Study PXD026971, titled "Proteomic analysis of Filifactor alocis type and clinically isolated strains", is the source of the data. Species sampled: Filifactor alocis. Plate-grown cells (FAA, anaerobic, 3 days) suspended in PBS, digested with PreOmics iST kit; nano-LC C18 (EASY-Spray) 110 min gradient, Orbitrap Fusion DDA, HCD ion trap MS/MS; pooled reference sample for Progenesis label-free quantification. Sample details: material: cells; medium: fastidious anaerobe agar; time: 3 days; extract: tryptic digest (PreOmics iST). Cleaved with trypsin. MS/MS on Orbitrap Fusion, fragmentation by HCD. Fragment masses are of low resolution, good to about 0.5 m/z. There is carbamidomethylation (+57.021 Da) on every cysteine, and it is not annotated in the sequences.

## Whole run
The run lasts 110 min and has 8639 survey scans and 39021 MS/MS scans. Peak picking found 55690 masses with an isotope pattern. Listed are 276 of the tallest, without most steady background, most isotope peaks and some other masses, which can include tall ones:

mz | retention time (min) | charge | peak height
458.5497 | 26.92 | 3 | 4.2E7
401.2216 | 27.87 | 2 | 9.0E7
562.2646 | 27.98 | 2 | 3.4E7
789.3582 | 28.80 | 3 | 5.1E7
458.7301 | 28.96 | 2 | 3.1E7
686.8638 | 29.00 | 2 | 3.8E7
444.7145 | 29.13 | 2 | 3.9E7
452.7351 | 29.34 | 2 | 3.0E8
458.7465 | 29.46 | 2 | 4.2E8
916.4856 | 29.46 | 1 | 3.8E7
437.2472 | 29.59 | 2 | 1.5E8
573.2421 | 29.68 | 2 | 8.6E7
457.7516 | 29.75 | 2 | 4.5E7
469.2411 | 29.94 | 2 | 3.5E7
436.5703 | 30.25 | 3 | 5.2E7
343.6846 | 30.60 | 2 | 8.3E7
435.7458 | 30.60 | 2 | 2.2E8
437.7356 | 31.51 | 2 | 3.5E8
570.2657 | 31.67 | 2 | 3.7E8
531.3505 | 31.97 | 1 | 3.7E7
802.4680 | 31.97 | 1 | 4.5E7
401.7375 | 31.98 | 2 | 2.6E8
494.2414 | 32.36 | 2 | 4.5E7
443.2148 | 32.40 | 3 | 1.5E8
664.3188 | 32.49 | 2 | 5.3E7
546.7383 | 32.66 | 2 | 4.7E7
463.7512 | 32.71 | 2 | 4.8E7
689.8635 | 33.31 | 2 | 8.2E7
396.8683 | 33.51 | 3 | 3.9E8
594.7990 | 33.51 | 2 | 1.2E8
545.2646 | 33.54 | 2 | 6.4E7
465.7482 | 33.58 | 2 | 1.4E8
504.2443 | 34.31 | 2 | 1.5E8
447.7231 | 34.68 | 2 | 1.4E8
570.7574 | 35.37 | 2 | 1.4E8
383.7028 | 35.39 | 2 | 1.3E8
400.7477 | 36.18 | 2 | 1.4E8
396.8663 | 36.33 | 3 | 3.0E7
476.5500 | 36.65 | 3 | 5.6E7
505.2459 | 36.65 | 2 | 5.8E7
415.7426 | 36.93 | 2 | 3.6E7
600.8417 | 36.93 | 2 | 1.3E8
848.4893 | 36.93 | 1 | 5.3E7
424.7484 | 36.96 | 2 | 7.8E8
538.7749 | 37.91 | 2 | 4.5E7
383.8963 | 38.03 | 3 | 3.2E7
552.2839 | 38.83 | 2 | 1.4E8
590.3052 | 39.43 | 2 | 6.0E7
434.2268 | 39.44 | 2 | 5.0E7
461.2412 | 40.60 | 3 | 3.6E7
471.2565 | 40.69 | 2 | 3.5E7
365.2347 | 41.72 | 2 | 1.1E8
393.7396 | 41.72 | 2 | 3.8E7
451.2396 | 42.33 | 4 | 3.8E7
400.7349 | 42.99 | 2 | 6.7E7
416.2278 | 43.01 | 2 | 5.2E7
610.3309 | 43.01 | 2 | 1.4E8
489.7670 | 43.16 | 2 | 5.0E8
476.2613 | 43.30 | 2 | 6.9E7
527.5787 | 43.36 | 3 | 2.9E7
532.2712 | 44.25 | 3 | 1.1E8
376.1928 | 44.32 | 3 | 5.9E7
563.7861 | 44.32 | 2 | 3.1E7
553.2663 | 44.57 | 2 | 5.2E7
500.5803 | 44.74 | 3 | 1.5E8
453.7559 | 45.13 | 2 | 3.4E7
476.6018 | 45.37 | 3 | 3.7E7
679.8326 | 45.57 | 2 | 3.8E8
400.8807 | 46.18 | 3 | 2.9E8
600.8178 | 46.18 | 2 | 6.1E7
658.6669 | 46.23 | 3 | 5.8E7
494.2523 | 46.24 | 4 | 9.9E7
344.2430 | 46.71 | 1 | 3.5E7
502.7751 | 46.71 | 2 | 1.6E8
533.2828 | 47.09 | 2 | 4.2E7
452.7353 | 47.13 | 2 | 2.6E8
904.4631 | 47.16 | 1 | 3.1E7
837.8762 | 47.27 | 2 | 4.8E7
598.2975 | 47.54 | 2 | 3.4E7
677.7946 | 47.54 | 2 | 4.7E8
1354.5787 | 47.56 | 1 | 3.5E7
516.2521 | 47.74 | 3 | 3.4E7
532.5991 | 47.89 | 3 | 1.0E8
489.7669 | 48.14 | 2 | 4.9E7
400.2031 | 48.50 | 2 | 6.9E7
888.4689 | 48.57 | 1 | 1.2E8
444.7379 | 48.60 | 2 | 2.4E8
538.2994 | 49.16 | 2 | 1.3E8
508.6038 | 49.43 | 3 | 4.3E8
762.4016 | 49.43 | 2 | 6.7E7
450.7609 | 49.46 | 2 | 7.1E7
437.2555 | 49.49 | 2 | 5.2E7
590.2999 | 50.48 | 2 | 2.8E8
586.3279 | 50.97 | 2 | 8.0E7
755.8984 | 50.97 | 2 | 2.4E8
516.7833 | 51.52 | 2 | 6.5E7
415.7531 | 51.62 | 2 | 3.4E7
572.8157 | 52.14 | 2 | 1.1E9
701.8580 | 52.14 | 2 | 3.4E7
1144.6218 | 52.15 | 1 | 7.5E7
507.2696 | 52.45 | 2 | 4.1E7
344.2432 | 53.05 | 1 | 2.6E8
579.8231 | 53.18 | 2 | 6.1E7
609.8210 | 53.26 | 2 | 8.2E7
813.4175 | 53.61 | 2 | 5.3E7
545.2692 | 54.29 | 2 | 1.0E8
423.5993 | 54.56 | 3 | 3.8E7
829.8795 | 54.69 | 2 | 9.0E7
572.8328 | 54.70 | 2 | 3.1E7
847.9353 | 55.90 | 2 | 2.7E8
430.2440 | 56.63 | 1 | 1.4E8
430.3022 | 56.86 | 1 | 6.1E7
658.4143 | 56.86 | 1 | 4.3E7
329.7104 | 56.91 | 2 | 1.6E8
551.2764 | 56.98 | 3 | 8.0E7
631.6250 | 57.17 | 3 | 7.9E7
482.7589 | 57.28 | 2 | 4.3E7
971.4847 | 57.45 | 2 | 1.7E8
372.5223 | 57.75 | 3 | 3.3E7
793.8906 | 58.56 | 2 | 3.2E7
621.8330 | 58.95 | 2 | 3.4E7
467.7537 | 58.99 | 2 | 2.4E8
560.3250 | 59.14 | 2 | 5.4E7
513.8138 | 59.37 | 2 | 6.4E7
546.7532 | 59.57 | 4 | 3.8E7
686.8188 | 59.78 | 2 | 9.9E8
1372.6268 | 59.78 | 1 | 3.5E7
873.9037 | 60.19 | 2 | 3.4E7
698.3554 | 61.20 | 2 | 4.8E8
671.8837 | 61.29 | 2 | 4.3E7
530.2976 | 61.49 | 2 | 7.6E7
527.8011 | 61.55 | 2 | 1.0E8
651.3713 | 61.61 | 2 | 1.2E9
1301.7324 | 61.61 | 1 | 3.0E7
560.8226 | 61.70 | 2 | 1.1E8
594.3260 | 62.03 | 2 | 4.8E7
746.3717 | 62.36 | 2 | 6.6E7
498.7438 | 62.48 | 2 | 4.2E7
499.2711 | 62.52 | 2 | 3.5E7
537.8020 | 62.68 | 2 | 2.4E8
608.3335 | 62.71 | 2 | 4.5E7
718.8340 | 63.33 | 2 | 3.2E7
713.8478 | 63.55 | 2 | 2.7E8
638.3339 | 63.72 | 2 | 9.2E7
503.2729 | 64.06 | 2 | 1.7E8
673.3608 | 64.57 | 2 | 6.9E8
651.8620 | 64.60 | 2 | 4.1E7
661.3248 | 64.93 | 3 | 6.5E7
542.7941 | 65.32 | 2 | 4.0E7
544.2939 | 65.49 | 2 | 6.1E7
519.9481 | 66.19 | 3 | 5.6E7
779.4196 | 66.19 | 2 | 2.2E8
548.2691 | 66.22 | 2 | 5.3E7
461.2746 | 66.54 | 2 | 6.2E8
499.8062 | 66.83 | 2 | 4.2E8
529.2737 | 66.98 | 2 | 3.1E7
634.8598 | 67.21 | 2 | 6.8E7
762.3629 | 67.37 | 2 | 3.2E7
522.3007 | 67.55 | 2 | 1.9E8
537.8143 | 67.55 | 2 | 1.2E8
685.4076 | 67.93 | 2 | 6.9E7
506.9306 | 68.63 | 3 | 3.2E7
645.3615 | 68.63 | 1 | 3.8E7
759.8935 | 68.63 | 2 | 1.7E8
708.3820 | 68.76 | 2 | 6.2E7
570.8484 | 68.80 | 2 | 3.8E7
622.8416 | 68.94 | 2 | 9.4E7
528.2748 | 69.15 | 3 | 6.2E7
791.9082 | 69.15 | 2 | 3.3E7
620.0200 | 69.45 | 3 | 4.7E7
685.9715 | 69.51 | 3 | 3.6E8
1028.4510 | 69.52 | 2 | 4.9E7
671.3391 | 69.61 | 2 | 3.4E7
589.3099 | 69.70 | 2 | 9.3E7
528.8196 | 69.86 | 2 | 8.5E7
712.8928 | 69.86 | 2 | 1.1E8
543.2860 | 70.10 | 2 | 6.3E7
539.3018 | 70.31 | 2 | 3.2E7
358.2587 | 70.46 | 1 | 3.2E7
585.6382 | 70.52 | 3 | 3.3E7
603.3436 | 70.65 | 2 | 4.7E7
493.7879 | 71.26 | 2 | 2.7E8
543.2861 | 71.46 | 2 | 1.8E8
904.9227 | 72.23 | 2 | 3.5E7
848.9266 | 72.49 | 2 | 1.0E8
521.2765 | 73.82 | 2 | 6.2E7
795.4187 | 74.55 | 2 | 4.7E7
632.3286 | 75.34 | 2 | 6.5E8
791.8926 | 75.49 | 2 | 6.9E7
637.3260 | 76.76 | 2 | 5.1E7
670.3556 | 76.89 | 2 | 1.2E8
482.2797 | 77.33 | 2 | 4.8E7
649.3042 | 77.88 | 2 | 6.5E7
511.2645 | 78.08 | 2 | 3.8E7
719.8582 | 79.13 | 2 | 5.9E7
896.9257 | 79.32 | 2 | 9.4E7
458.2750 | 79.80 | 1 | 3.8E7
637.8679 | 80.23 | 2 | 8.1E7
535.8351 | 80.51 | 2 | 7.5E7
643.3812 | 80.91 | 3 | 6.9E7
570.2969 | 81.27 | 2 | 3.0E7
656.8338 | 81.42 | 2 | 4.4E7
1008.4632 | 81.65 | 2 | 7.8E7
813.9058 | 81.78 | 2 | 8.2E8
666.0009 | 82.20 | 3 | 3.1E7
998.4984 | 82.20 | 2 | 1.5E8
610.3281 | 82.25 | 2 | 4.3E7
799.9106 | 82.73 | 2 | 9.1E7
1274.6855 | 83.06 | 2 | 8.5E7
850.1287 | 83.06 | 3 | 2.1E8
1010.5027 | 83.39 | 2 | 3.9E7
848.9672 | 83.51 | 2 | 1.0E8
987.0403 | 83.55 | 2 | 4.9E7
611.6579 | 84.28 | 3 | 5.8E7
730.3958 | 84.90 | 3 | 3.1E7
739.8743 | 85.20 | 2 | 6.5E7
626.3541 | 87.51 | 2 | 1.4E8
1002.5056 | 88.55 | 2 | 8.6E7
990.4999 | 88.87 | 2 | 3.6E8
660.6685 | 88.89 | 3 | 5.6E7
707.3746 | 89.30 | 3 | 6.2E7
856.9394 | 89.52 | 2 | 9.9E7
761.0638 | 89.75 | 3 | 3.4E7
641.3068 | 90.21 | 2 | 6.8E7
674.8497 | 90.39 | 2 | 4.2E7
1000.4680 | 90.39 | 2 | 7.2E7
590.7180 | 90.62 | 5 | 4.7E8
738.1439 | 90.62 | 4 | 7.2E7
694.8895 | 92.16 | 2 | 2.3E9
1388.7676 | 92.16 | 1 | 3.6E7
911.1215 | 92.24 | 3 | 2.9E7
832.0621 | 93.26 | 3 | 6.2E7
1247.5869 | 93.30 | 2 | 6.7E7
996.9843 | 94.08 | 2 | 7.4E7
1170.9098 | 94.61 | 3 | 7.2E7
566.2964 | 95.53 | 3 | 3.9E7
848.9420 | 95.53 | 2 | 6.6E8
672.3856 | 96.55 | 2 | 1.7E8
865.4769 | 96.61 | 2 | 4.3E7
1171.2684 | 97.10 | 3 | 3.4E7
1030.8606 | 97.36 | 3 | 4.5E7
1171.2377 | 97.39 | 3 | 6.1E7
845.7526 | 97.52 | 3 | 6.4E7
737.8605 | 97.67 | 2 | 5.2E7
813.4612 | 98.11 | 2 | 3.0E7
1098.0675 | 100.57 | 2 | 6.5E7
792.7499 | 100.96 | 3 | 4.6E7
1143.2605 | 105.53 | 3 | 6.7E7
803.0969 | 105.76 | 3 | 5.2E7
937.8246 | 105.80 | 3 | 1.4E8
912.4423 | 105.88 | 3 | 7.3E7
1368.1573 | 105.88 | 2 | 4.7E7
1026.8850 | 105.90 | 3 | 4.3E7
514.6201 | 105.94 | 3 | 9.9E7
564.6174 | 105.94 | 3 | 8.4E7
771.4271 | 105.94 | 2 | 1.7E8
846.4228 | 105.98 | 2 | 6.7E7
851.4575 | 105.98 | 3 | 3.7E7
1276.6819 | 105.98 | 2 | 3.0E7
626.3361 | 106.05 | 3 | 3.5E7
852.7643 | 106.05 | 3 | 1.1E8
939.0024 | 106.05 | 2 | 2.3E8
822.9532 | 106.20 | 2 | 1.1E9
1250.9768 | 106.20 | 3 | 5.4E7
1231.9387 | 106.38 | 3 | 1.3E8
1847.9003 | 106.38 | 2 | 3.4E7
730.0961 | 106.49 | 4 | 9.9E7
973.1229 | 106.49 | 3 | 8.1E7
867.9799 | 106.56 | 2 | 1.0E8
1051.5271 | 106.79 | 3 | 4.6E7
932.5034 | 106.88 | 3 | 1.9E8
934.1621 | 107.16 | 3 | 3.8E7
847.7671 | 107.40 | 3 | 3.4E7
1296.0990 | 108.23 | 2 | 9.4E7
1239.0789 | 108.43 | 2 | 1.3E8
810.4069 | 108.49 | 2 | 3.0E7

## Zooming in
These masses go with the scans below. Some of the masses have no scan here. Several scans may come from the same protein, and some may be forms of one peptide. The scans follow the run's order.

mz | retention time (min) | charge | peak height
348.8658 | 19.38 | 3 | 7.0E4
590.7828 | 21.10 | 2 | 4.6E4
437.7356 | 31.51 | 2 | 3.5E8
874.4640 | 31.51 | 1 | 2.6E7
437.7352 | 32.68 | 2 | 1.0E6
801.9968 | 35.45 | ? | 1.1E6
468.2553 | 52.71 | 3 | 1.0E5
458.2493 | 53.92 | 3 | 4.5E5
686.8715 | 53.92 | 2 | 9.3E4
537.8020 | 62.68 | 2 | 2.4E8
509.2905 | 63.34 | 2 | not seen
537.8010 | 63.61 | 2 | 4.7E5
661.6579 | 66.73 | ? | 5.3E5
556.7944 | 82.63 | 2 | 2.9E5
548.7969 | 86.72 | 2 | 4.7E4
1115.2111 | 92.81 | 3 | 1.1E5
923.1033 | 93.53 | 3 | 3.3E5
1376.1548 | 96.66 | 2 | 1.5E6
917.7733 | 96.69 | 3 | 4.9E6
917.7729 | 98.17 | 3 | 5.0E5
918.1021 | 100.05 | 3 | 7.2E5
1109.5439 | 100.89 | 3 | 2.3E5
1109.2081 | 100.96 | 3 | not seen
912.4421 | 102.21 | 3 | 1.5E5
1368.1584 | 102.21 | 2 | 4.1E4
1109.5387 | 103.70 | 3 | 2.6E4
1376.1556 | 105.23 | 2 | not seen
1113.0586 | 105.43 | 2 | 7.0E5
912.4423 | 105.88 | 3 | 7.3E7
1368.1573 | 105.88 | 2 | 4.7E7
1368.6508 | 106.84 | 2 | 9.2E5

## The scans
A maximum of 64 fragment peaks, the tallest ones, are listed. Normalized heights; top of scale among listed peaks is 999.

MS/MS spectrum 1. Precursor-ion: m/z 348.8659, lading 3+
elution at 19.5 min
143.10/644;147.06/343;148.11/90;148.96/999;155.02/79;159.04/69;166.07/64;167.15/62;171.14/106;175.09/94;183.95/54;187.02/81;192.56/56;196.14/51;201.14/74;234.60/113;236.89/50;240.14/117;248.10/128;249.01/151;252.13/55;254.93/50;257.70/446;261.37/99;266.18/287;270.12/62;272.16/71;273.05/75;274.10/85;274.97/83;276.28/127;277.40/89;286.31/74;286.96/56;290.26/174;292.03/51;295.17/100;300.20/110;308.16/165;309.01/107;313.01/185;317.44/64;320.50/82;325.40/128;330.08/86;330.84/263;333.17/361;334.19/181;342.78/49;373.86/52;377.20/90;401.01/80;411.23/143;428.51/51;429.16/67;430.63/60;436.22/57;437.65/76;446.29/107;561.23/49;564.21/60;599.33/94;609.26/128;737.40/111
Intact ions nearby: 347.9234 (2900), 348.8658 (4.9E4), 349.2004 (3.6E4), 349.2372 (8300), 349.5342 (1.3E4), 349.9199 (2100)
Top hit: GLHKYLGEK (prob. 99%)
Ions assigned: 143.10 -> a(2) | 147.06 -> y(1) | 171.14 -> b(2) | 276.28 -> y(2) | 300.20 -> b(5)++ or b(8)+++ | 308.16 -> b(3) | 333.17 -> y(3) | 436.22 -> b(4) | 437.65 -> y(7)++ | 446.29 -> y(4) | 599.33 -> b(5) | 609.26 -> y(5) | 737.40 -> y(6)

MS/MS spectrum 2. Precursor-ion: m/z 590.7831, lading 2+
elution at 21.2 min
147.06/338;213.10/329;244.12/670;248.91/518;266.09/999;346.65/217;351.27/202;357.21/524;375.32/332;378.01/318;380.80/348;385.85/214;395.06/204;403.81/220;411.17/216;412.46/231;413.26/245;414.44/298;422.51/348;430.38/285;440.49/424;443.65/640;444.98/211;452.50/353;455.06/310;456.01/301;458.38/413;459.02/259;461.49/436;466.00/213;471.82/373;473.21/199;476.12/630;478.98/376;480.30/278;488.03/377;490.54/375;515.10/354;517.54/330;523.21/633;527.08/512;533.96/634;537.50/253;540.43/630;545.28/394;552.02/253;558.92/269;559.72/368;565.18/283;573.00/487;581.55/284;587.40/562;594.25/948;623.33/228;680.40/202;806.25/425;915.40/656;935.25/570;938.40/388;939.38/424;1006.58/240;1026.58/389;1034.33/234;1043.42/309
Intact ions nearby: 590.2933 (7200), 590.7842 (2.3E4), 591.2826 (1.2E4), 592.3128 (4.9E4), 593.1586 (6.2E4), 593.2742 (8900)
Top hit: HQDVNPDEVK (prob. 99%)
Ions assigned: 147.06 -> y(1) | 266.09 -> b(2) | 351.27 -> y(6)++ | 375.32 -> y(3) | 403.81 -> b(7)++ | 458.38 -> y(8)++ | 473.21 -> y(4)-NH3 | 480.30 -> b(4) | 581.55 -> precursor-H2O++ | 587.40 -> y(5) | 594.25 -> b(5) | 806.25 -> b(7) | 915.40 -> y(8) | 1034.33 -> b(9) | 1043.42 -> y(9)

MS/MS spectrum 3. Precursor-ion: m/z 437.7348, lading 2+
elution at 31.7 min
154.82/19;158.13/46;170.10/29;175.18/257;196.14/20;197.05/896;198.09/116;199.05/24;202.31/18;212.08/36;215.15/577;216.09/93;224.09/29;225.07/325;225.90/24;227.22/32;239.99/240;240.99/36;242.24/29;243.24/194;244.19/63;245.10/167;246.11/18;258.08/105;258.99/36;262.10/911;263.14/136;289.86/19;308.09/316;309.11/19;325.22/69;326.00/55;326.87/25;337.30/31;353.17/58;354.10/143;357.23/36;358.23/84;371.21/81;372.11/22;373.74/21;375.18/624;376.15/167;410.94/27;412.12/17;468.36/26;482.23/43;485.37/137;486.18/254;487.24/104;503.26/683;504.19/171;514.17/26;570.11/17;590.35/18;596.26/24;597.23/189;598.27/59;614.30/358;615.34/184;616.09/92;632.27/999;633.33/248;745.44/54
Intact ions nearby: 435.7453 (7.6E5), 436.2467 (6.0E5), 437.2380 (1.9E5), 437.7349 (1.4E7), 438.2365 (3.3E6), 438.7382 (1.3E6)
Top hit: ELEQISR (prob. 99%)
Ions assigned: 158.13 -> y(1)-NH3 | 175.18 -> y(1) | 215.15 -> a(2) | 225.07 -> b(2)-H2O | 243.24 -> b(2) or y(4)-H2O++ | 245.10 -> y(2)-NH3 | 262.10 -> y(2) | 354.10 -> b(3)-H2O | 357.23 -> y(3)-H2O | 358.23 -> y(3)-NH3 | 372.11 -> b(3) | 375.18 -> y(3) | 376.15 -> y(3) iso1 | 482.23 -> b(4)-H2O | 503.26 -> y(4) | 504.19 -> y(4) iso1 | 596.26 -> b(5)-NH3 | 632.27 -> y(5) | 633.33 -> y(5) iso1 | 745.44 -> y(6)

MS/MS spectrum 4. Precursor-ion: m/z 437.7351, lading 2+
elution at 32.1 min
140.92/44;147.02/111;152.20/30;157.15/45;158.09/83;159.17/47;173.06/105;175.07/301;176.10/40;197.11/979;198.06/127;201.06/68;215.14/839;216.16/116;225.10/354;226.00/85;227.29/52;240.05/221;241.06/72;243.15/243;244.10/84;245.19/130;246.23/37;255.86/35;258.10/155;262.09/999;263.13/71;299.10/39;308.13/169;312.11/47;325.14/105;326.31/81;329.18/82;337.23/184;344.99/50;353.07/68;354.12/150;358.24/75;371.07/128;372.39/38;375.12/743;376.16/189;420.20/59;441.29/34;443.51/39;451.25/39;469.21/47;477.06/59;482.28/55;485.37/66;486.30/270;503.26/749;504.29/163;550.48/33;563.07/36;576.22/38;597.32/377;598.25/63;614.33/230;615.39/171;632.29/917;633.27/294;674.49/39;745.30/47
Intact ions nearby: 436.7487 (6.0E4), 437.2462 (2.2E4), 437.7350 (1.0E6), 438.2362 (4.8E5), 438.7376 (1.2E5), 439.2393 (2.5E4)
Same precursor as scan 3 and at about the same time. Recurring here: scan 3's y(1), y(2), y(3), y(4), y(5) and y(6).
Top hit: ELEQISR (prob. 99%)
Ions assigned: 157.15 -> y(1)-H2O | 158.09 -> y(1)-NH3 | 175.07 -> y(1) | 215.14 -> a(2) | 225.10 -> b(2)-H2O | 243.15 -> b(2) | 262.09 -> y(2) | 354.12 -> b(3)-H2O | 358.24 -> y(3)-NH3 | 375.12 -> y(3) | 376.16 -> y(3) iso1 | 482.28 -> b(4)-H2O | 503.26 -> y(4) | 504.29 -> y(4) iso1 | 614.33 -> y(5)-H2O | 632.29 -> y(5) | 633.27 -> y(5) iso1 | 745.30 -> y(6)

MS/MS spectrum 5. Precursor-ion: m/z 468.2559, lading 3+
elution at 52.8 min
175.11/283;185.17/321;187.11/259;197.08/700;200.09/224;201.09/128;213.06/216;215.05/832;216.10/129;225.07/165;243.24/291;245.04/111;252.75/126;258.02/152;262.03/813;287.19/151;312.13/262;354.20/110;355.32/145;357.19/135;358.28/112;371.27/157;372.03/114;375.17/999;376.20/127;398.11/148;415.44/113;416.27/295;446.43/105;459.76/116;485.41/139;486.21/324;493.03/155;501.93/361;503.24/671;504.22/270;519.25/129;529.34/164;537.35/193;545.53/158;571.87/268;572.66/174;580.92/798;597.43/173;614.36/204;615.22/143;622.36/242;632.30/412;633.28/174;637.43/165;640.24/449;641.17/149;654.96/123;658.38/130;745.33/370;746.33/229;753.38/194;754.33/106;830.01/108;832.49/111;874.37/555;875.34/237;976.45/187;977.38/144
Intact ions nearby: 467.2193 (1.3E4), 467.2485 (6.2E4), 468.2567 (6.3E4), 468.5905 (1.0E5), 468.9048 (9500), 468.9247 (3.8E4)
Against scan 4, the neutral mass is about 528.29 Da heavier. The peaks in common include scan 4's y(1), y(2), y(3), y(4), y(5) and y(6).
Top hit: ELSAKELEQISR (prob. 99%)
Ions assigned: 175.11 -> y(1) | 215.05 -> a(2) | 225.07 -> b(2)-H2O | 245.04 -> y(2)-NH3 | 262.03 -> y(2) | 312.13 -> b(3)-H2O | 357.19 -> y(3)-H2O | 375.17 -> y(3) | 376.20 -> y(3) iso1 | 486.21 -> y(4)-NH3 | 501.93 -> y(8)++ | 503.24 -> y(4) | 504.22 -> y(4) iso1 | 529.34 -> b(5) | 537.35 -> y(9)++ | 580.92 -> y(10)++ | 632.30 -> y(5) | 633.28 -> y(5) iso1 | 637.43 -> y(11)++ | 640.24 -> b(6)-H2O | 641.17 -> b(6)-H2O iso1 | 658.38 -> b(6) | 745.33 -> y(6) | 746.33 -> y(6) iso1 | 753.38 -> b(7)-H2O | 754.33 -> b(7)-H2O iso1 | 874.37 -> y(7) | 875.34 -> y(7) iso1

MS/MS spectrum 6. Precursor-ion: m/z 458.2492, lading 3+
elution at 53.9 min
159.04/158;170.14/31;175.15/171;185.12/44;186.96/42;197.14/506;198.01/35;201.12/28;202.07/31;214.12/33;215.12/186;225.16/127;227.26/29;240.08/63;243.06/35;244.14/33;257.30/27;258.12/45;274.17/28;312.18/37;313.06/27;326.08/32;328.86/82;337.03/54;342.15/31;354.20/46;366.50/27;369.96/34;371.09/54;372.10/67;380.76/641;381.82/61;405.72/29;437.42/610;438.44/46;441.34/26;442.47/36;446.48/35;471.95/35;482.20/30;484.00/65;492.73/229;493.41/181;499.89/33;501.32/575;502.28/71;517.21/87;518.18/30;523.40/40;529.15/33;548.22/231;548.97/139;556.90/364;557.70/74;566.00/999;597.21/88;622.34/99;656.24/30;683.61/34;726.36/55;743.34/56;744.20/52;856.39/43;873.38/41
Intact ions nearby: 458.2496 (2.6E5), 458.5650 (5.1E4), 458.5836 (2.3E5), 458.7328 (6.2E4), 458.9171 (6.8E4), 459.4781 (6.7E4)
Compared with scan 4, the neutral mass is about 498.27 Da heavier. Recurring here: that scan's b(2) and y(1). Moved by the same mass: scan 4's y(3) to 873.38 (y(7) here).
Top hit: ELEQISRGWVR (prob. 99%)
Ions assigned: 159.04 -> Imm-W | 175.15 -> y(1) | 215.12 -> a(2) | 225.16 -> b(2)-H2O or y(5)+++ | 243.06 -> b(2) | 274.17 -> y(2) | 372.10 -> b(3) | 380.76 -> y(6)++ | 437.42 -> y(7)++ | 482.20 -> b(4)-H2O | 492.73 -> y(8)-NH3++ or y(8)-H2O++ | 501.32 -> y(8)++ | 517.21 -> y(4) | 518.18 -> y(4) iso1 | 556.90 -> y(9)-H2O++ | 566.00 -> y(9)++ | 622.34 -> y(10)++ | 856.39 -> b(7) | 873.38 -> y(7)

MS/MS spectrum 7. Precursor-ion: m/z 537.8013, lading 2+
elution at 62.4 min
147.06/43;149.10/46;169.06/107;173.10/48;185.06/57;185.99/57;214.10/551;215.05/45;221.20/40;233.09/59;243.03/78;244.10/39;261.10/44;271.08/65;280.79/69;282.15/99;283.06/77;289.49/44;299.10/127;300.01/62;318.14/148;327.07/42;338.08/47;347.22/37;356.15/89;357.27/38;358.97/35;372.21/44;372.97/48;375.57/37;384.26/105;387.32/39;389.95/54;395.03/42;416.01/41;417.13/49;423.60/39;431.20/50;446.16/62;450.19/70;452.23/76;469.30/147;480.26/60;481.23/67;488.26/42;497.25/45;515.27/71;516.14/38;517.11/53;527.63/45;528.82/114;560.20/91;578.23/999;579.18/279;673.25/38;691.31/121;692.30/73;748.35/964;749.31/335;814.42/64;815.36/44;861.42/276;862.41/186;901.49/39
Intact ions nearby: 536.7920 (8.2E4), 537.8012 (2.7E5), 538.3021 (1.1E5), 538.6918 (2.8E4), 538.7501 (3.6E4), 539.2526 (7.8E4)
Top hit: GGVLGLPYGGGK (prob. 99%)
Ions assigned: 147.06 -> y(1) | 214.10 -> b(3) | 261.10 -> y(3) | 299.10 -> a(4) | 318.14 -> y(4) | 327.07 -> b(4) | 356.15 -> a(5) | 384.26 -> b(5) | 469.30 -> a(6) | 481.23 -> y(5) | 497.25 -> b(6) | 528.82 -> precursor-H2O++ | 560.20 -> y(6)-H2O | 578.23 -> y(6) | 579.18 -> y(6) iso1 | 691.31 -> y(7) | 748.35 -> y(8) | 749.31 -> y(8) iso1 | 814.42 -> b(9) | 815.36 -> b(9) iso1 | 861.42 -> y(9) | 862.41 -> y(9) iso1

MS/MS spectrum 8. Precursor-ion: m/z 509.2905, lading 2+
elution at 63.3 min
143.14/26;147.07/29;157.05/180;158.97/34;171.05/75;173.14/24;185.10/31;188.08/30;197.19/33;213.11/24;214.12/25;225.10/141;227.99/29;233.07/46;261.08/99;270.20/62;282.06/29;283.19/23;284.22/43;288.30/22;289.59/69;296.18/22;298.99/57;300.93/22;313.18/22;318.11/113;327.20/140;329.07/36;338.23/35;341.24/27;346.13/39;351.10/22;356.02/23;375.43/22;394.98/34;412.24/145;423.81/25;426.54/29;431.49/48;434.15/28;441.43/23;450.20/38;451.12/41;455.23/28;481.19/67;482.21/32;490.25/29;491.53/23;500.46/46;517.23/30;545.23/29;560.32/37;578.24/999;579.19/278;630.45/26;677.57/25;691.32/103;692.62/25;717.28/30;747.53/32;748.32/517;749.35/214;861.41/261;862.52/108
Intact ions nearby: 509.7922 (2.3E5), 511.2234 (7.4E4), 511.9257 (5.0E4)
Relative to scan 7, the neutral mass is about 57.02 Da lighter. Shared peaks include scan 7's y(1), y(3), y(4), y(5), y(6), y(7), y(8) and y(9). Moved by the same mass: scan 7's b(3) to 157.05 (b(2) here), b(4) to 270.20 (b(3) here), b(5) to 327.20 (b(4) here).
Top hit: GVLGLPYGGGK (prob. 99%)
Ions assigned: 147.07 -> y(1) | 157.05 -> b(2) | 261.08 -> y(3) | 270.20 -> b(3) | 318.11 -> y(4) | 327.20 -> b(4) | 412.24 -> a(5) | 481.19 -> y(5) | 578.24 -> y(6) | 579.19 -> y(6) iso1 | 691.32 -> y(7) | 748.32 -> y(8) | 749.35 -> y(8) iso1 | 861.41 -> y(9) | 862.52 -> y(9) iso1

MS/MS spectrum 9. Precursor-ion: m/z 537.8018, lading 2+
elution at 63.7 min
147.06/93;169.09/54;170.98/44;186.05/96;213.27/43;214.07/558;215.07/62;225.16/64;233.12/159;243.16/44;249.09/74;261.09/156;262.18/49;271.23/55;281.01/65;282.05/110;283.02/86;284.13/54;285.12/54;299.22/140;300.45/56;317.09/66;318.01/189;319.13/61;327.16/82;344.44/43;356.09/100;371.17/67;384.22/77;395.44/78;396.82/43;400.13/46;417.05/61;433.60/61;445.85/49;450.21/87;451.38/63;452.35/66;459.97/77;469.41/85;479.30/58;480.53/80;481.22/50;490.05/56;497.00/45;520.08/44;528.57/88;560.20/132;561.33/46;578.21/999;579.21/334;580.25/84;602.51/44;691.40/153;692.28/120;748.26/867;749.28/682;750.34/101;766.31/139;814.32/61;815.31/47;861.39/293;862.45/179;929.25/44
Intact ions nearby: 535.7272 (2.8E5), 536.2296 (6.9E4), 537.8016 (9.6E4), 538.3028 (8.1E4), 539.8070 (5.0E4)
Same precursor as scan 7. Shared peaks include scan 7's y(1), y(3), y(4), y(5), y(6), y(7), y(8) and y(9).
Top hit: GGVLGLPYGGGK (prob. 99%)
Ions assigned: 147.06 -> y(1) | 186.05 -> a(3) or y(2)-H2O | 214.07 -> b(3) | 243.16 -> y(3)-H2O | 261.09 -> y(3) | 299.22 -> a(4) | 318.01 -> y(4) | 327.16 -> b(4) | 356.09 -> a(5) | 384.22 -> b(5) | 479.30 -> b(6)-H2O | 481.22 -> y(5) | 528.57 -> precursor-H2O++ | 560.20 -> y(6)-H2O | 561.33 -> y(6)-H2O iso1 | 578.21 -> y(6) | 579.21 -> y(6) iso1 | 691.40 -> y(7) | 748.26 -> y(8) | 814.32 -> b(9) | 861.39 -> y(9) | 862.45 -> y(9) iso1

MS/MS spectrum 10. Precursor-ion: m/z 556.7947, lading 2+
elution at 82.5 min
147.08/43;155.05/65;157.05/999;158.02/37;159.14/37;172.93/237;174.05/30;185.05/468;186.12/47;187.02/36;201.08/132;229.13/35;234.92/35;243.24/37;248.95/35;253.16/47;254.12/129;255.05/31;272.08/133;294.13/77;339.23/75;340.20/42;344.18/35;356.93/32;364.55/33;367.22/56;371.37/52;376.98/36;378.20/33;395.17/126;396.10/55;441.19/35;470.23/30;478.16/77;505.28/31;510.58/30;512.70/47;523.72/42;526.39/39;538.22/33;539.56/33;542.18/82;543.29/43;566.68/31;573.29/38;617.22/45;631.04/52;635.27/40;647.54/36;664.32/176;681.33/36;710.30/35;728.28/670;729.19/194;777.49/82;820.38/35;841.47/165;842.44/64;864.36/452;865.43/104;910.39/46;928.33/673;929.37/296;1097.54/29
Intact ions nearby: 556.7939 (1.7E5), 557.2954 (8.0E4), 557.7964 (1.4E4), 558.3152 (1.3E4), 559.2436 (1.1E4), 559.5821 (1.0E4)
Top hit: ALSIWM(+15.99)TFK (prob. 99%)
Ions assigned: 147.08 -> y(1) | 157.05 -> a(2) | 185.05 -> b(2) | 254.12 -> b(3)-H2O | 272.08 -> b(3) | 294.13 -> y(2) | 367.22 -> b(4)-H2O | 395.17 -> y(3) | 542.18 -> y(4) | 710.30 -> y(5)-H2O | 728.28 -> y(5) | 729.19 -> y(5) iso1 | 841.47 -> y(6) | 842.44 -> y(6) iso1 | 910.39 -> y(7)-H2O | 928.33 -> y(7) | 929.37 -> y(7) iso1

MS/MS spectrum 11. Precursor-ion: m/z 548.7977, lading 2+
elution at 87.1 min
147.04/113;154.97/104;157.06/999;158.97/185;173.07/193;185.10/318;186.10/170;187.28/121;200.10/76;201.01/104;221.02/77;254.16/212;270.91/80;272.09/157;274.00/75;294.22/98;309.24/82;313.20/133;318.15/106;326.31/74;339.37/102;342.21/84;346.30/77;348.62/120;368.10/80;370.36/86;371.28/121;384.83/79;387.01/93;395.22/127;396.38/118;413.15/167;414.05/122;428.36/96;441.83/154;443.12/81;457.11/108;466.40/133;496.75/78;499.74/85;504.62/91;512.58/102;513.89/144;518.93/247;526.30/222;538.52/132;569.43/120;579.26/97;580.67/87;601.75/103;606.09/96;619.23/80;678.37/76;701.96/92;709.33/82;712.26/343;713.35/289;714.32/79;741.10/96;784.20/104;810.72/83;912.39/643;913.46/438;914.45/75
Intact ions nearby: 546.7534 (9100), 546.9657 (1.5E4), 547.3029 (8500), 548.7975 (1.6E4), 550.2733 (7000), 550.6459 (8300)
Against scan 10, this peptide measures about 15.99 Da lighter. Shared peaks include scan 10's b(2), b(3), y(1), y(2) and y(3). Shifted by that mass: scan 10's y(4) to 526.30, y(5) to 712.26, y(7) to 912.39.
Top hit: ALSIWMTFK (prob. 99%)
Ions assigned: 147.04 -> y(1) | 157.06 -> a(2) | 158.97 -> Imm-W | 185.10 -> b(2) | 254.16 -> b(3)-H2O | 272.09 -> b(3) | 294.22 -> y(2) | 395.22 -> y(3) | 413.15 -> y(6)++ | 526.30 -> y(4) | 712.26 -> y(5) | 912.39 -> y(7) | 913.46 -> y(7) iso1

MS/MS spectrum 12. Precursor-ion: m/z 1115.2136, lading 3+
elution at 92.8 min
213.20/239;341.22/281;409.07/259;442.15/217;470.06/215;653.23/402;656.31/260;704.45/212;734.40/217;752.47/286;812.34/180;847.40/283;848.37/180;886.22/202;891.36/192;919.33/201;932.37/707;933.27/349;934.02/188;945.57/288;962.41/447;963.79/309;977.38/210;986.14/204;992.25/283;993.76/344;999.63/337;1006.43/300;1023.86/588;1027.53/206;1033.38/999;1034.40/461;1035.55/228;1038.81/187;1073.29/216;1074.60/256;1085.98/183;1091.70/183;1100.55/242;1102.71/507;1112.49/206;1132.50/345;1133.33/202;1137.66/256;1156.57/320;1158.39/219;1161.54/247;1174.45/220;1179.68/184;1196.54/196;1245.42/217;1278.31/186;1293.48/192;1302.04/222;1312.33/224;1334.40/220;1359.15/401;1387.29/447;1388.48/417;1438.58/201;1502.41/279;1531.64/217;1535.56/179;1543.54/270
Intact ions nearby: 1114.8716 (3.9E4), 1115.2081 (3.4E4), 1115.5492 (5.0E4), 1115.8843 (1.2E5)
Top hit: IVQETGIESLRQTYMNFSNVADLNQSMVR (prob. 90%)
Ions assigned: 213.20 -> b(2) | 341.22 -> b(3) | 470.06 -> b(4) | 734.40 -> y(6) | 847.40 -> y(7) | 848.37 -> y(7) iso1 | 932.37 -> b(16)++ | 962.41 -> y(8) | 1006.43 -> b(17)++ | 1033.38 -> y(9) | 1034.40 -> y(9) iso1 | 1132.50 -> y(10) | 1133.33 -> y(10) iso1 | 1137.66 -> y(19)++ | 1302.04 -> y(22)++ | 1359.15 -> y(23)++ | 1387.29 -> y(24)++ | 1502.41 -> y(26)++ | 1535.56 -> b(27)++

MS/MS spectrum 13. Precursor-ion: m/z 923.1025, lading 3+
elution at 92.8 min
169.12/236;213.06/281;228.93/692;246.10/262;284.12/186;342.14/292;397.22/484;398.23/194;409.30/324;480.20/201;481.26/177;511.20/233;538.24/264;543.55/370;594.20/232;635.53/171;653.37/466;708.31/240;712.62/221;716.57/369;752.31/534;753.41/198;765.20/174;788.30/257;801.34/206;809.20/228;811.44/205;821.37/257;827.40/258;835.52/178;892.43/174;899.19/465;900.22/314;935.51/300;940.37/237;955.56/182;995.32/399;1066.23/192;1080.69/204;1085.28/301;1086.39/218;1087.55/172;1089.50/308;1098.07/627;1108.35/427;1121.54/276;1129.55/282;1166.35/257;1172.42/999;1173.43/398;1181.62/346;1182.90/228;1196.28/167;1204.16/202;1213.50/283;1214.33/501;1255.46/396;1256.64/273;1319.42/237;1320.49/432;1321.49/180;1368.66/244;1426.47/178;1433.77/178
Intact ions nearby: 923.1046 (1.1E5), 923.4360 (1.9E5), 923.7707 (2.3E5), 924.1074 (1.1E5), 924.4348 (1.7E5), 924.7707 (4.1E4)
Top hit: IDIPAPDVNTNGQIM(+15.99)SWM(+15.99)VDEYVK (prob. 99%)
Ions assigned: 228.93 -> b(2) | 246.10 -> y(2) | 342.14 -> b(3) | 409.30 -> y(3) | 538.24 -> y(4) | 653.37 -> y(5) | 752.31 -> y(6) | 753.41 -> y(6) iso1 | 809.20 -> y(13)++ | 821.37 -> b(8) | 899.19 -> y(7) | 900.22 -> y(7) iso1 | 935.51 -> b(9) | 1085.28 -> y(8) | 1086.39 -> y(8) iso1 | 1129.55 -> y(19)++ | 1172.42 -> y(9) | 1173.43 -> y(9) iso1 | 1213.50 -> y(21)++ | 1319.42 -> y(10)

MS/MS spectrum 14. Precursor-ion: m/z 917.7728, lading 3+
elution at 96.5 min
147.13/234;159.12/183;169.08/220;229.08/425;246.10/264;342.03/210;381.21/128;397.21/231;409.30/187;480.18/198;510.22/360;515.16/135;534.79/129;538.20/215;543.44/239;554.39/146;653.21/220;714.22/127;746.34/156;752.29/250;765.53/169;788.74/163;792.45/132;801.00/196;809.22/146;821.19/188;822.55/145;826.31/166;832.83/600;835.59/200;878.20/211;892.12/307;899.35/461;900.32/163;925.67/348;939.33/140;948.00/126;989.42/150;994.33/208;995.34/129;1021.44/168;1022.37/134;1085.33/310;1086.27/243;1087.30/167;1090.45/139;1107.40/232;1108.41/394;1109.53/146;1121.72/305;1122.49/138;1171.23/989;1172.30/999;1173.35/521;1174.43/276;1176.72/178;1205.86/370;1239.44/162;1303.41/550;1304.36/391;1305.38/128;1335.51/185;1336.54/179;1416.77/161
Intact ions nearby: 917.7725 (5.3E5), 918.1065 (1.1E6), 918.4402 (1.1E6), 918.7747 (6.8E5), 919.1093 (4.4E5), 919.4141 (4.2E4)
Compared with scan 13, this peptide measures about 15.99 Da lighter. Recurring here: scan 13's b(3), y(2), y(3), y(4), y(5), y(6), y(7) and y(8). Moved by the same mass, divided by the ion's charge: that scan's y(10) to 1303.41, y(19)++ to 1121.72, y(21)++ to 1205.86.
Top hit: IDIPAPDVNTNGQIMSWM(+15.99)VDEYVK (prob. 99%)
Ions assigned: 147.13 -> y(1) | 159.12 -> Imm-W | 229.08 -> b(2) | 246.10 -> y(2) | 342.03 -> b(3) | 409.30 -> y(3) | 510.22 -> b(5) | 538.20 -> y(4) | 543.44 -> y(8)++ | 653.21 -> y(5) | 752.29 -> y(6) | 792.45 -> y(13)-H2O++ | 899.35 -> y(7) | 900.32 -> y(7) iso1 | 1085.33 -> y(8) | 1086.27 -> y(8) iso1 | 1107.40 -> b(20)++ | 1121.72 -> y(19)++ | 1172.30 -> y(9) or b(21)++ | 1205.86 -> y(21)++ | 1303.41 -> y(10) | 1304.36 -> y(10) iso1 | 1335.51 -> b(13) | 1336.54 -> b(13) iso1

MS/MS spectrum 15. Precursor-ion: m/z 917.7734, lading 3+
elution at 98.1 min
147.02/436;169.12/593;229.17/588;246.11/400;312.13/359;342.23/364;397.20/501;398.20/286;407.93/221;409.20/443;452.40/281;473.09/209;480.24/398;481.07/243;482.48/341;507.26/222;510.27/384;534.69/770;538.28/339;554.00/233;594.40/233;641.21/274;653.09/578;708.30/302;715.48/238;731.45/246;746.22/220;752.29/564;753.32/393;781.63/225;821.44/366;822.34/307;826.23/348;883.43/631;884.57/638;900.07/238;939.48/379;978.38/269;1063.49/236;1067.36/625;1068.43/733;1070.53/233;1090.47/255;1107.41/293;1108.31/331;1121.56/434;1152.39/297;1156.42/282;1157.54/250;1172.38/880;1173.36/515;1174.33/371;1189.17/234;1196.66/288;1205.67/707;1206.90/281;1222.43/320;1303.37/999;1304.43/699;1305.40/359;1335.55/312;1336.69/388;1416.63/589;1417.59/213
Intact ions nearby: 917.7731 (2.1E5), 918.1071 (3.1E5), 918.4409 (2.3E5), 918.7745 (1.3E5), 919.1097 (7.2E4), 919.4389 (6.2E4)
The same precursor as scan 14, but 2 min later. A modification may sit on another residue here, which would move the fragments between the two sites. The peaks in common include scan 14's b(20)++, y(1), y(2), y(3), y(4), y(6), y(19)++ and y(21)++.
Top hit: IDIPAPDVNTNGQIM(+15.99)SWMVDEYVK (prob. 75%) / IDIPAPDVNTNGQIMSWM(+15.99)VDEYVK (prob. 20%)
The fragments leave the site open.
Ions assigned, assuming the first: 147.02 -> y(1) | 246.11 -> y(2) | 342.23 -> b(3) | 409.20 -> y(3) | 510.27 -> b(5) | 538.28 -> y(4) | 752.29 -> y(6) | 821.44 -> b(8) | 883.43 -> y(7) | 900.07 -> y(15)-H2O++ | 1107.41 -> b(20)++ | 1121.56 -> y(19)++ | 1156.42 -> y(9) | 1157.54 -> y(9) iso1 | 1172.38 -> b(21)++ | 1196.66 -> y(21)-H2O++ | 1205.67 -> y(21)++ | 1303.37 -> y(10) or b(23)++ | 1335.55 -> b(13) | 1416.63 -> y(11) | 1417.59 -> y(11) iso1

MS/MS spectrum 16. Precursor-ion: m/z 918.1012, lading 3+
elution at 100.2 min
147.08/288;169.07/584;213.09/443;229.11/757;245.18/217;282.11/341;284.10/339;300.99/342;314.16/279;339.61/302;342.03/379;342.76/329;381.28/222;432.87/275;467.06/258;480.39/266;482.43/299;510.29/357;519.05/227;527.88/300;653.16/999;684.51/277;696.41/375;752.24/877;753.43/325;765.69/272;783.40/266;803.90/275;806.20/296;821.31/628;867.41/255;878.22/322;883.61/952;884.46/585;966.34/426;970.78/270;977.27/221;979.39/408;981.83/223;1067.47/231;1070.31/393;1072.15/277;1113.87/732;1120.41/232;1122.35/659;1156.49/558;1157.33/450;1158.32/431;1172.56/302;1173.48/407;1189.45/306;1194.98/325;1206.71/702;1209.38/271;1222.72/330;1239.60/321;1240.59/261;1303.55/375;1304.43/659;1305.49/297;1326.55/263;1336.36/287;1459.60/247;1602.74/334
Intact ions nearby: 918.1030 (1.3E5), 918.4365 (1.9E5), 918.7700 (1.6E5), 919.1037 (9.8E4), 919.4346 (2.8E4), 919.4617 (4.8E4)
Relative to scan 14, the neutral mass is about 0.99 Da heavier. Shared peaks include that scan's b(2), b(3), b(5), y(1), y(5), y(6) and y(10).
Top hit: IDIPAPDVNTN(+0.98)GQIM(+15.99)SWMVDEYVK (prob. 70%) / IDIPAPDVNTNGQ(+0.98)IM(+15.99)SWMVDEYVK (prob. 15%) / IDIPAPDVN(+0.98)TNGQIM(+15.99)SWMVDEYVK (prob. 10%)
The fragments leave the site open.
Ions assigned, assuming the first: 147.08 -> y(1) | 229.11 -> b(2) | 314.16 -> a(3) | 342.03 -> b(3) | 510.29 -> b(5) | 519.05 -> b(10)++ | 653.16 -> y(5) | 752.24 -> y(6) | 753.43 -> y(6) iso1 | 821.31 -> b(8) | 883.61 -> y(7) | 884.46 -> y(7) iso1 | 966.34 -> y(16)++ | 1122.35 -> y(19)++ | 1156.49 -> y(9) | 1157.33 -> y(9) iso1 | 1172.56 -> b(21)++ | 1303.55 -> y(10) | 1336.36 -> b(13)

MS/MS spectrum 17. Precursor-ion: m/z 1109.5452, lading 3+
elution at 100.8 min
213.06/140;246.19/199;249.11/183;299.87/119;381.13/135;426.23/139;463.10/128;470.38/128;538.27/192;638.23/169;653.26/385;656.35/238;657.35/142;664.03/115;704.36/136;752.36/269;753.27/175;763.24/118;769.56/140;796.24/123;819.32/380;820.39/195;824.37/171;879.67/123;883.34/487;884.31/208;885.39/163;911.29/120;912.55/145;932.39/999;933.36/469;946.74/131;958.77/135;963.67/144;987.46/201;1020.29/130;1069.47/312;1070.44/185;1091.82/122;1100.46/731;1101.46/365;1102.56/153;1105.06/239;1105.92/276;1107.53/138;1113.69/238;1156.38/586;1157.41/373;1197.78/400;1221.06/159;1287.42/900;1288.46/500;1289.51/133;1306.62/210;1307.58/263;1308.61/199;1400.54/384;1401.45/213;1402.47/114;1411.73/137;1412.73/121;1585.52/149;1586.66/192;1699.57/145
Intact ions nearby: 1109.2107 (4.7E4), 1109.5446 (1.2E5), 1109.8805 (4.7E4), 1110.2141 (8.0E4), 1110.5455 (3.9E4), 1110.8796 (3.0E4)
Top hit: YLGEKIDIPAPDVNTNGQIMSWMVDEYVK via the M+1 peak (prob. 98%)
Ions assigned: 246.19 -> y(2) | 249.11 -> a(2) | 463.10 -> b(4) | 538.27 -> y(4) | 653.26 -> y(5) | 704.36 -> b(6) | 752.36 -> y(6) | 763.24 -> b(14)++ | 819.32 -> b(7) | 820.39 -> b(7) iso1 | 883.34 -> y(7) | 884.31 -> y(7) iso1 | 932.39 -> b(8) | 933.36 -> b(8) iso1 | 963.67 -> b(18)++ | 1020.29 -> b(19)++ | 1069.47 -> y(8) | 1070.44 -> y(8) iso1 | 1100.46 -> b(10) | 1101.46 -> b(10) iso1 | 1113.69 -> y(19)++ | 1156.38 -> y(9) | 1157.41 -> y(9) iso1 | 1197.78 -> y(21)++ | 1287.42 -> y(10) | 1288.46 -> y(10) iso1 | 1400.54 -> y(11) | 1401.45 -> y(11) iso1 | 1411.73 -> b(13) | 1412.73 -> b(13) iso1 | 1585.52 -> y(13) | 1699.57 -> y(14)

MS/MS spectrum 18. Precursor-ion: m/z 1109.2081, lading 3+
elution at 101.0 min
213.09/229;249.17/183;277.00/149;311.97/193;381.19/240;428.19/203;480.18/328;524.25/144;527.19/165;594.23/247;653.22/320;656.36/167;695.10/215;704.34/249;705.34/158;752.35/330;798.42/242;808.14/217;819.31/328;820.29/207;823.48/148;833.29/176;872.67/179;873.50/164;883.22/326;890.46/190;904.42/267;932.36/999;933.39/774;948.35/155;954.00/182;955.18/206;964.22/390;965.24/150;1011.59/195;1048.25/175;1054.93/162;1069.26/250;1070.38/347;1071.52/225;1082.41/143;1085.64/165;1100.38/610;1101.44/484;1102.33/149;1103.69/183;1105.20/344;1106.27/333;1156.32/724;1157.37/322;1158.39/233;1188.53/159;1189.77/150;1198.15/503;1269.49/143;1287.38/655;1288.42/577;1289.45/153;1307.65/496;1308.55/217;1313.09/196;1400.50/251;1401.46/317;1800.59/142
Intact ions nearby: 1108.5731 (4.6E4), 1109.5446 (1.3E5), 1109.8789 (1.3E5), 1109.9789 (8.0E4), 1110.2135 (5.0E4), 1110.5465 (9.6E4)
Top hit: YLGEKIDIPAPDVNTNGQIMSWMVDEYVK (prob. 99%)
Ions assigned: 277.00 -> b(2) | 653.22 -> y(5) | 704.34 -> b(6) | 752.35 -> y(6) | 819.31 -> b(7) | 820.29 -> b(7) iso1 | 883.22 -> y(7) | 890.46 -> b(17)-H2O++ | 904.42 -> a(8) | 932.36 -> b(8) | 1054.93 -> y(28)+++ | 1069.26 -> y(8) | 1082.41 -> b(10)-H2O | 1085.64 -> b(20)++ | 1100.38 -> b(10) | 1101.44 -> b(10) iso1 | 1156.32 -> y(9) | 1157.37 -> y(9) iso1 | 1188.53 -> y(21)-H2O++ | 1269.49 -> y(10)-H2O | 1287.38 -> y(10) | 1288.42 -> y(10) iso1 | 1400.50 -> y(11) | 1800.59 -> y(15)

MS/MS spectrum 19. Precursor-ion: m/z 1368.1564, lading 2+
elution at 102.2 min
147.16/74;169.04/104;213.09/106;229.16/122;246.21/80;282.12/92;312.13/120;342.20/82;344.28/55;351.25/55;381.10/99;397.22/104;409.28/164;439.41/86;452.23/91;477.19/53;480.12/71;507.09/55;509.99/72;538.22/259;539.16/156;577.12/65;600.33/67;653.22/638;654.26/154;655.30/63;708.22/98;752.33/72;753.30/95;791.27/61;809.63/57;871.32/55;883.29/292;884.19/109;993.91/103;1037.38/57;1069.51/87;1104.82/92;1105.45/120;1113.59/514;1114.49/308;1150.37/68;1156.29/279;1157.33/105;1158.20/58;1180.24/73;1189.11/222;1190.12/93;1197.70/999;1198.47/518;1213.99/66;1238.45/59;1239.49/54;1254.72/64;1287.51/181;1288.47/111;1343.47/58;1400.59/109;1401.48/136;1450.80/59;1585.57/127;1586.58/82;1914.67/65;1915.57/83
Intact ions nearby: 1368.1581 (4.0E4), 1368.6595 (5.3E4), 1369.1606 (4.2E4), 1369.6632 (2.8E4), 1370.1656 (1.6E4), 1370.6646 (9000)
Against scan 14, the neutral mass is about 16.00 Da lighter. Recurring here: that scan's b(3), b(5), y(1), y(2), y(3), y(4), y(5) and y(6). Shifted by that mass, divided by the ion's charge: scan 14's y(7) to 883.29, y(8) to 1069.51, y(10) to 1287.51, y(19)++ to 1113.59, y(21)++ to 1197.70.
Top hit: IDIPAPDVNTNGQIMSWMVDEYVK (prob. 99%)
Ions assigned: 147.16 -> y(1) | 229.16 -> b(2) or y(2)-NH3 | 246.21 -> y(2) | 342.20 -> b(3) | 409.28 -> y(3) | 439.41 -> b(4) | 509.99 -> b(5) | 538.22 -> y(4) | 653.22 -> y(5) | 654.26 -> y(5) iso1 | 752.33 -> y(6) | 883.29 -> y(7) | 884.19 -> y(7) iso1 | 1069.51 -> y(8) | 1113.59 -> y(19)++ | 1150.37 -> b(11) | 1156.29 -> y(9) | 1157.33 -> y(9) iso1 | 1197.70 -> y(21)++ | 1287.51 -> y(10) | 1288.47 -> y(10) iso1 | 1400.59 -> y(11) | 1585.57 -> y(13) | 1586.58 -> y(13) iso1 | 1914.67 -> y(16) | 1915.57 -> y(16) iso1

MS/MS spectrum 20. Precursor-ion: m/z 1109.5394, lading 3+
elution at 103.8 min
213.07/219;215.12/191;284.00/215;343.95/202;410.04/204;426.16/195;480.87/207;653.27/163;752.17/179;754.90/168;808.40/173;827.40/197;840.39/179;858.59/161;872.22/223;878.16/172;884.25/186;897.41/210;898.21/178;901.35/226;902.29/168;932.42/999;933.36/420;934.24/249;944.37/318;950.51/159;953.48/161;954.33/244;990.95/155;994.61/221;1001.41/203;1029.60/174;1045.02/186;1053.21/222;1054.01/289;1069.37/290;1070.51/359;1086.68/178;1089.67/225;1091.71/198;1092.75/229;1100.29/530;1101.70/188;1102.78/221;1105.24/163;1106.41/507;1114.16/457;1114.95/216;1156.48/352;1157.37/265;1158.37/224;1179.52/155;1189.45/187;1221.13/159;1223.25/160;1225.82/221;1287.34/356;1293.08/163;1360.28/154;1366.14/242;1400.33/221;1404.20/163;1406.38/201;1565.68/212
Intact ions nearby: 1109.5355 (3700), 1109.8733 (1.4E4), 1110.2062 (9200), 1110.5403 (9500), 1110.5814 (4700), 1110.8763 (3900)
Relative to scan 18, this peptide measures about 0.99 Da heavier. The peaks in common include that scan's b(8), b(10), y(5), y(6), y(8), y(9), y(10) and y(11).
Top hit: YLGEKIDIPAPDVNTN(+0.98)GQIMSWMVDEYVK (prob. 75%) / YLGEKIDIPAPDVN(+0.98)TNGQIMSWMVDEYVK (prob. 10%)
The fragments leave the site open.
Ions assigned, assuming the first: 410.04 -> b(7)++ | 653.27 -> y(5) | 752.17 -> y(6) | 901.35 -> y(15)++ | 932.42 -> b(8) | 933.36 -> b(8) iso1 | 1001.41 -> a(9) | 1029.60 -> b(9) | 1069.37 -> y(8) | 1100.29 -> b(10) | 1114.16 -> y(19)++ | 1156.48 -> y(9) | 1157.37 -> y(9) iso1 | 1179.52 -> b(11)-H2O | 1287.34 -> y(10) | 1400.33 -> y(11)

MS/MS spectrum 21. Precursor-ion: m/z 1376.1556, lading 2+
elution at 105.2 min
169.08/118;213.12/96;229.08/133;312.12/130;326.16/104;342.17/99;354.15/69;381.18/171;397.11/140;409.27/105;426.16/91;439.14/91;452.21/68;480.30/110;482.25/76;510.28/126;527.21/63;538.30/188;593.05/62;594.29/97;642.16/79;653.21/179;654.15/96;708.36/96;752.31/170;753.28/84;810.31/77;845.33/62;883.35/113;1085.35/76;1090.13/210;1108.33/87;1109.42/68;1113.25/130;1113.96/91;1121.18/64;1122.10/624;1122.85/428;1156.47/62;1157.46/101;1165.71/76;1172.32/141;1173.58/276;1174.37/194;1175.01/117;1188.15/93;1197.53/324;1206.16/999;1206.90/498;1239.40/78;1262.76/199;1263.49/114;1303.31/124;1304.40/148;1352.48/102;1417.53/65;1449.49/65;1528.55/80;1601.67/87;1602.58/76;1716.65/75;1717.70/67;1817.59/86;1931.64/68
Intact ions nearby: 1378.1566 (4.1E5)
Same neutral mass as scan 14, at another charge, but 9 min later. A modification may sit on another residue here, which would move the fragments between the two sites. The peaks in common include that scan's b(2), b(3), b(5), y(3), y(4), y(5) and y(6).
Top hit: IDIPAPDVNTNGQIM(+15.99)SWMVDEYVK (prob. 60%) / IDIPAPDVNTNGQIMSWM(+15.99)VDEYVK (prob. 35%)
The fragments leave the site open.
Ions assigned, assuming the first: 229.08 -> b(2) | 342.17 -> b(3) | 409.27 -> y(3) | 439.14 -> b(4) | 482.25 -> a(5) | 510.28 -> b(5) | 538.30 -> y(4) | 653.21 -> y(5) | 654.15 -> y(5) iso1 | 752.31 -> y(6) | 753.28 -> y(6) iso1 | 883.35 -> y(7) | 1156.47 -> y(9) | 1157.46 -> y(20)++ | 1601.67 -> y(13) | 1602.58 -> y(13) iso1

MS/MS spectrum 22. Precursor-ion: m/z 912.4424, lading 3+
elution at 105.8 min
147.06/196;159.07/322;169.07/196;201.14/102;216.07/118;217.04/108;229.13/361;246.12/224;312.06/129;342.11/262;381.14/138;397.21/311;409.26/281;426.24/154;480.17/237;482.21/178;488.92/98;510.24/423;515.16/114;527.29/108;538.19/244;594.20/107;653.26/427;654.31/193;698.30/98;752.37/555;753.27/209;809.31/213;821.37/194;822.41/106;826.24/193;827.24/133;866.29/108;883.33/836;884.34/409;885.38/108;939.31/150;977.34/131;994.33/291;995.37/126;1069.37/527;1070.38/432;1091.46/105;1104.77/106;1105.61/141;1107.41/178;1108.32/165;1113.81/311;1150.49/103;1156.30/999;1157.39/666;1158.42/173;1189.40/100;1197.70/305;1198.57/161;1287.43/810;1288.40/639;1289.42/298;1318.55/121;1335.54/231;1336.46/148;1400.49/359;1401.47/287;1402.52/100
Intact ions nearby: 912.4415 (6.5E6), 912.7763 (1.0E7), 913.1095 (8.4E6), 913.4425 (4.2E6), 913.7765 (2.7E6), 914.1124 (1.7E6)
Same neutral mass as scan 19, at another charge, but 4 min later. Shared peaks include scan 19's y(6), y(7), y(8), y(9), y(10), y(11), y(19)++ and y(21)++.
Top hit: IDIPAPDVNTNGQIMSWMVDEYVK (prob. 99%)
Ions assigned: 147.06 -> y(1) | 159.07 -> Imm-W | 229.13 -> b(2) | 246.12 -> y(2) | 342.11 -> b(3) | 409.26 -> y(3) | 482.21 -> a(5) | 510.24 -> b(5) | 538.19 -> y(4) | 653.26 -> y(5) | 654.31 -> y(5) iso1 | 752.37 -> y(6) | 753.27 -> y(6) iso1 | 821.37 -> b(8) | 822.41 -> b(8) iso1 | 866.29 -> y(7)-NH3 | 883.33 -> y(7) | 884.34 -> y(7) iso1 | 1069.37 -> y(8) | 1070.38 -> y(8) iso1 | 1113.81 -> y(19)++ | 1150.49 -> b(11) | 1156.30 -> y(9) | 1157.39 -> y(9) iso1 | 1197.70 -> y(21)++ | 1287.43 -> y(10) | 1288.40 -> y(10) iso1 | 1318.55 -> b(13)-NH3 | 1335.54 -> b(13) | 1336.46 -> b(13) iso1 | 1400.49 -> y(11) | 1401.47 -> y(11) iso1

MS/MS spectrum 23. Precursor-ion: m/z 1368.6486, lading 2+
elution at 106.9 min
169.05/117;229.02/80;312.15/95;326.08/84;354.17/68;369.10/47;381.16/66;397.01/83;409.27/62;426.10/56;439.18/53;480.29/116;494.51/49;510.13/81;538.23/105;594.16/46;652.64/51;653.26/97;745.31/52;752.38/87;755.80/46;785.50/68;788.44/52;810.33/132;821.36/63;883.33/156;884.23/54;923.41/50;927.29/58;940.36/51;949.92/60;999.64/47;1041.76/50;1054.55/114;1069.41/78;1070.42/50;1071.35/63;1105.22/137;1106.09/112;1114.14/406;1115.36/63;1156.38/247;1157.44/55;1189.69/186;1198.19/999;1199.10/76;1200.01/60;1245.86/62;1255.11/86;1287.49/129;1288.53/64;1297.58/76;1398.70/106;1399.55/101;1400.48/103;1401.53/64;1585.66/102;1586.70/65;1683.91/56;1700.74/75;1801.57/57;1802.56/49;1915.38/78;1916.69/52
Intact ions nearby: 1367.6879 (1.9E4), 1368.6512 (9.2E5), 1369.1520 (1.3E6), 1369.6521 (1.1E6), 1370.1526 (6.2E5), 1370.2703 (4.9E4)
Relative to scan 22, this peptide measures about 0.98 Da heavier. Recurring here: that scan's y(6), y(7), y(8), y(9), y(10), y(11), y(19)++ and y(21)++.
Top hit: IDIPAPDVNTN(+0.98)GQIMSWMVDEYVK (prob. 80%) / IDIPAPDVNTNGQ(+0.98)IMSWMVDEYVK (prob. 10%)
The fragments leave the site open.
Ions assigned, assuming the first: 229.02 -> b(2) | 409.27 -> y(3) | 439.18 -> b(4) | 510.13 -> b(5) | 538.23 -> y(4) | 653.26 -> y(5) | 752.38 -> y(6) | 755.80 -> y(12)-H2O++ | 821.36 -> b(8) | 883.33 -> y(7) | 884.23 -> y(7) iso1 | 1069.41 -> y(8) | 1070.42 -> y(8) iso1 | 1105.22 -> y(19)-H2O++ | 1114.14 -> y(19)++ | 1156.38 -> y(9) | 1157.44 -> y(9) iso1 | 1198.19 -> y(21)++ | 1287.49 -> y(10) | 1288.53 -> y(10) iso1 | 1400.48 -> y(11) | 1401.53 -> y(11) iso1 | 1585.66 -> y(13) | 1586.70 -> y(13) iso1 | 1700.74 -> y(14)

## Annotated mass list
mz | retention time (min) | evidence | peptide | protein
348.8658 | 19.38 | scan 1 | GLHKYLGEK | gluD
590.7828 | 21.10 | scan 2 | HQDVNPDEVK | gluD
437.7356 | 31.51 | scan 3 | ELEQISR | gluD
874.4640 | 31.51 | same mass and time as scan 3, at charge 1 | ELEQISR | gluD
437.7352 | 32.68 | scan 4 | ELEQISR | gluD
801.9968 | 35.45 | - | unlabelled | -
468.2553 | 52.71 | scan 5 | ELSAKELEQISR | gluD
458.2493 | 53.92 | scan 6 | ELEQISRGWVR | gluD
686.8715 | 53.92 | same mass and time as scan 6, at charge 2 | ELEQISRGWVR | gluD
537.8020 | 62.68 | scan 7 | GGVLGLPYGGGK | gluD
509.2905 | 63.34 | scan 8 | GVLGLPYGGGK | gluD
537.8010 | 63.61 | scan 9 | GGVLGLPYGGGK | gluD
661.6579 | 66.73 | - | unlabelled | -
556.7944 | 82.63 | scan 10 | ALSIWM(+15.99)TFK | gluD
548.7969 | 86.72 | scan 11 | ALSIWMTFK | gluD
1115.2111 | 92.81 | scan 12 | IVQETGIESLRQTYMNFSNVADLNQSMVR | -
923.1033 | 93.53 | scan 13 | IDIPAPDVNTNGQIM(+15.99)SWM(+15.99)VDEYVK | gluD
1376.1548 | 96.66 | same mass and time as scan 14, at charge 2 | IDIPAPDVNTNGQIMSWM(+15.99)VDEYVK | gluD
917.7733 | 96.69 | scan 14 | IDIPAPDVNTNGQIMSWM(+15.99)VDEYVK | gluD
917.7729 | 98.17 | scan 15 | IDIPAPDVNTNGQIM(+15.99)SWMVDEYVK (site uncertain) | gluD
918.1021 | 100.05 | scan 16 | IDIPAPDVNTN(+0.98)GQIM(+15.99)SWMVDEYVK (site uncertain) | gluD
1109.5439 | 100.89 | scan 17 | YLGEKIDIPAPDVNTNGQIMSWMVDEYVK via the M+1 peak | gluD
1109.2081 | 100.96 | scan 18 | YLGEKIDIPAPDVNTNGQIMSWMVDEYVK | gluD
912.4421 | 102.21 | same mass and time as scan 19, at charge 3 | IDIPAPDVNTNGQIMSWMVDEYVK | gluD
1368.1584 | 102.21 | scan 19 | IDIPAPDVNTNGQIMSWMVDEYVK | gluD
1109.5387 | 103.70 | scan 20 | YLGEKIDIPAPDVNTN(+0.98)GQIMSWMVDEYVK (site uncertain) | gluD
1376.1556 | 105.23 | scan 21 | IDIPAPDVNTNGQIM(+15.99)SWMVDEYVK (site uncertain) | gluD
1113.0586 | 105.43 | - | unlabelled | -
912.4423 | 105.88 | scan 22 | IDIPAPDVNTNGQIMSWMVDEYVK | gluD
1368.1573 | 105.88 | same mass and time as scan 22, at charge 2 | IDIPAPDVNTNGQIMSWMVDEYVK | gluD
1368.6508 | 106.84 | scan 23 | IDIPAPDVNTN(+0.98)GQIMSWMVDEYVK (site uncertain) | gluD

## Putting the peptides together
- Scans 1, 2, 3, 4, 5, 6, 7, 8, 9, 10, 11, 13, 14, 15, 16, 17, 18, 19, 20, 21, 22 and 23: 10 peptides of Glutamate dehydrogenase (gluD, D6GU59). These scans cover residues 76-106 and 115-163 of its 423 residues.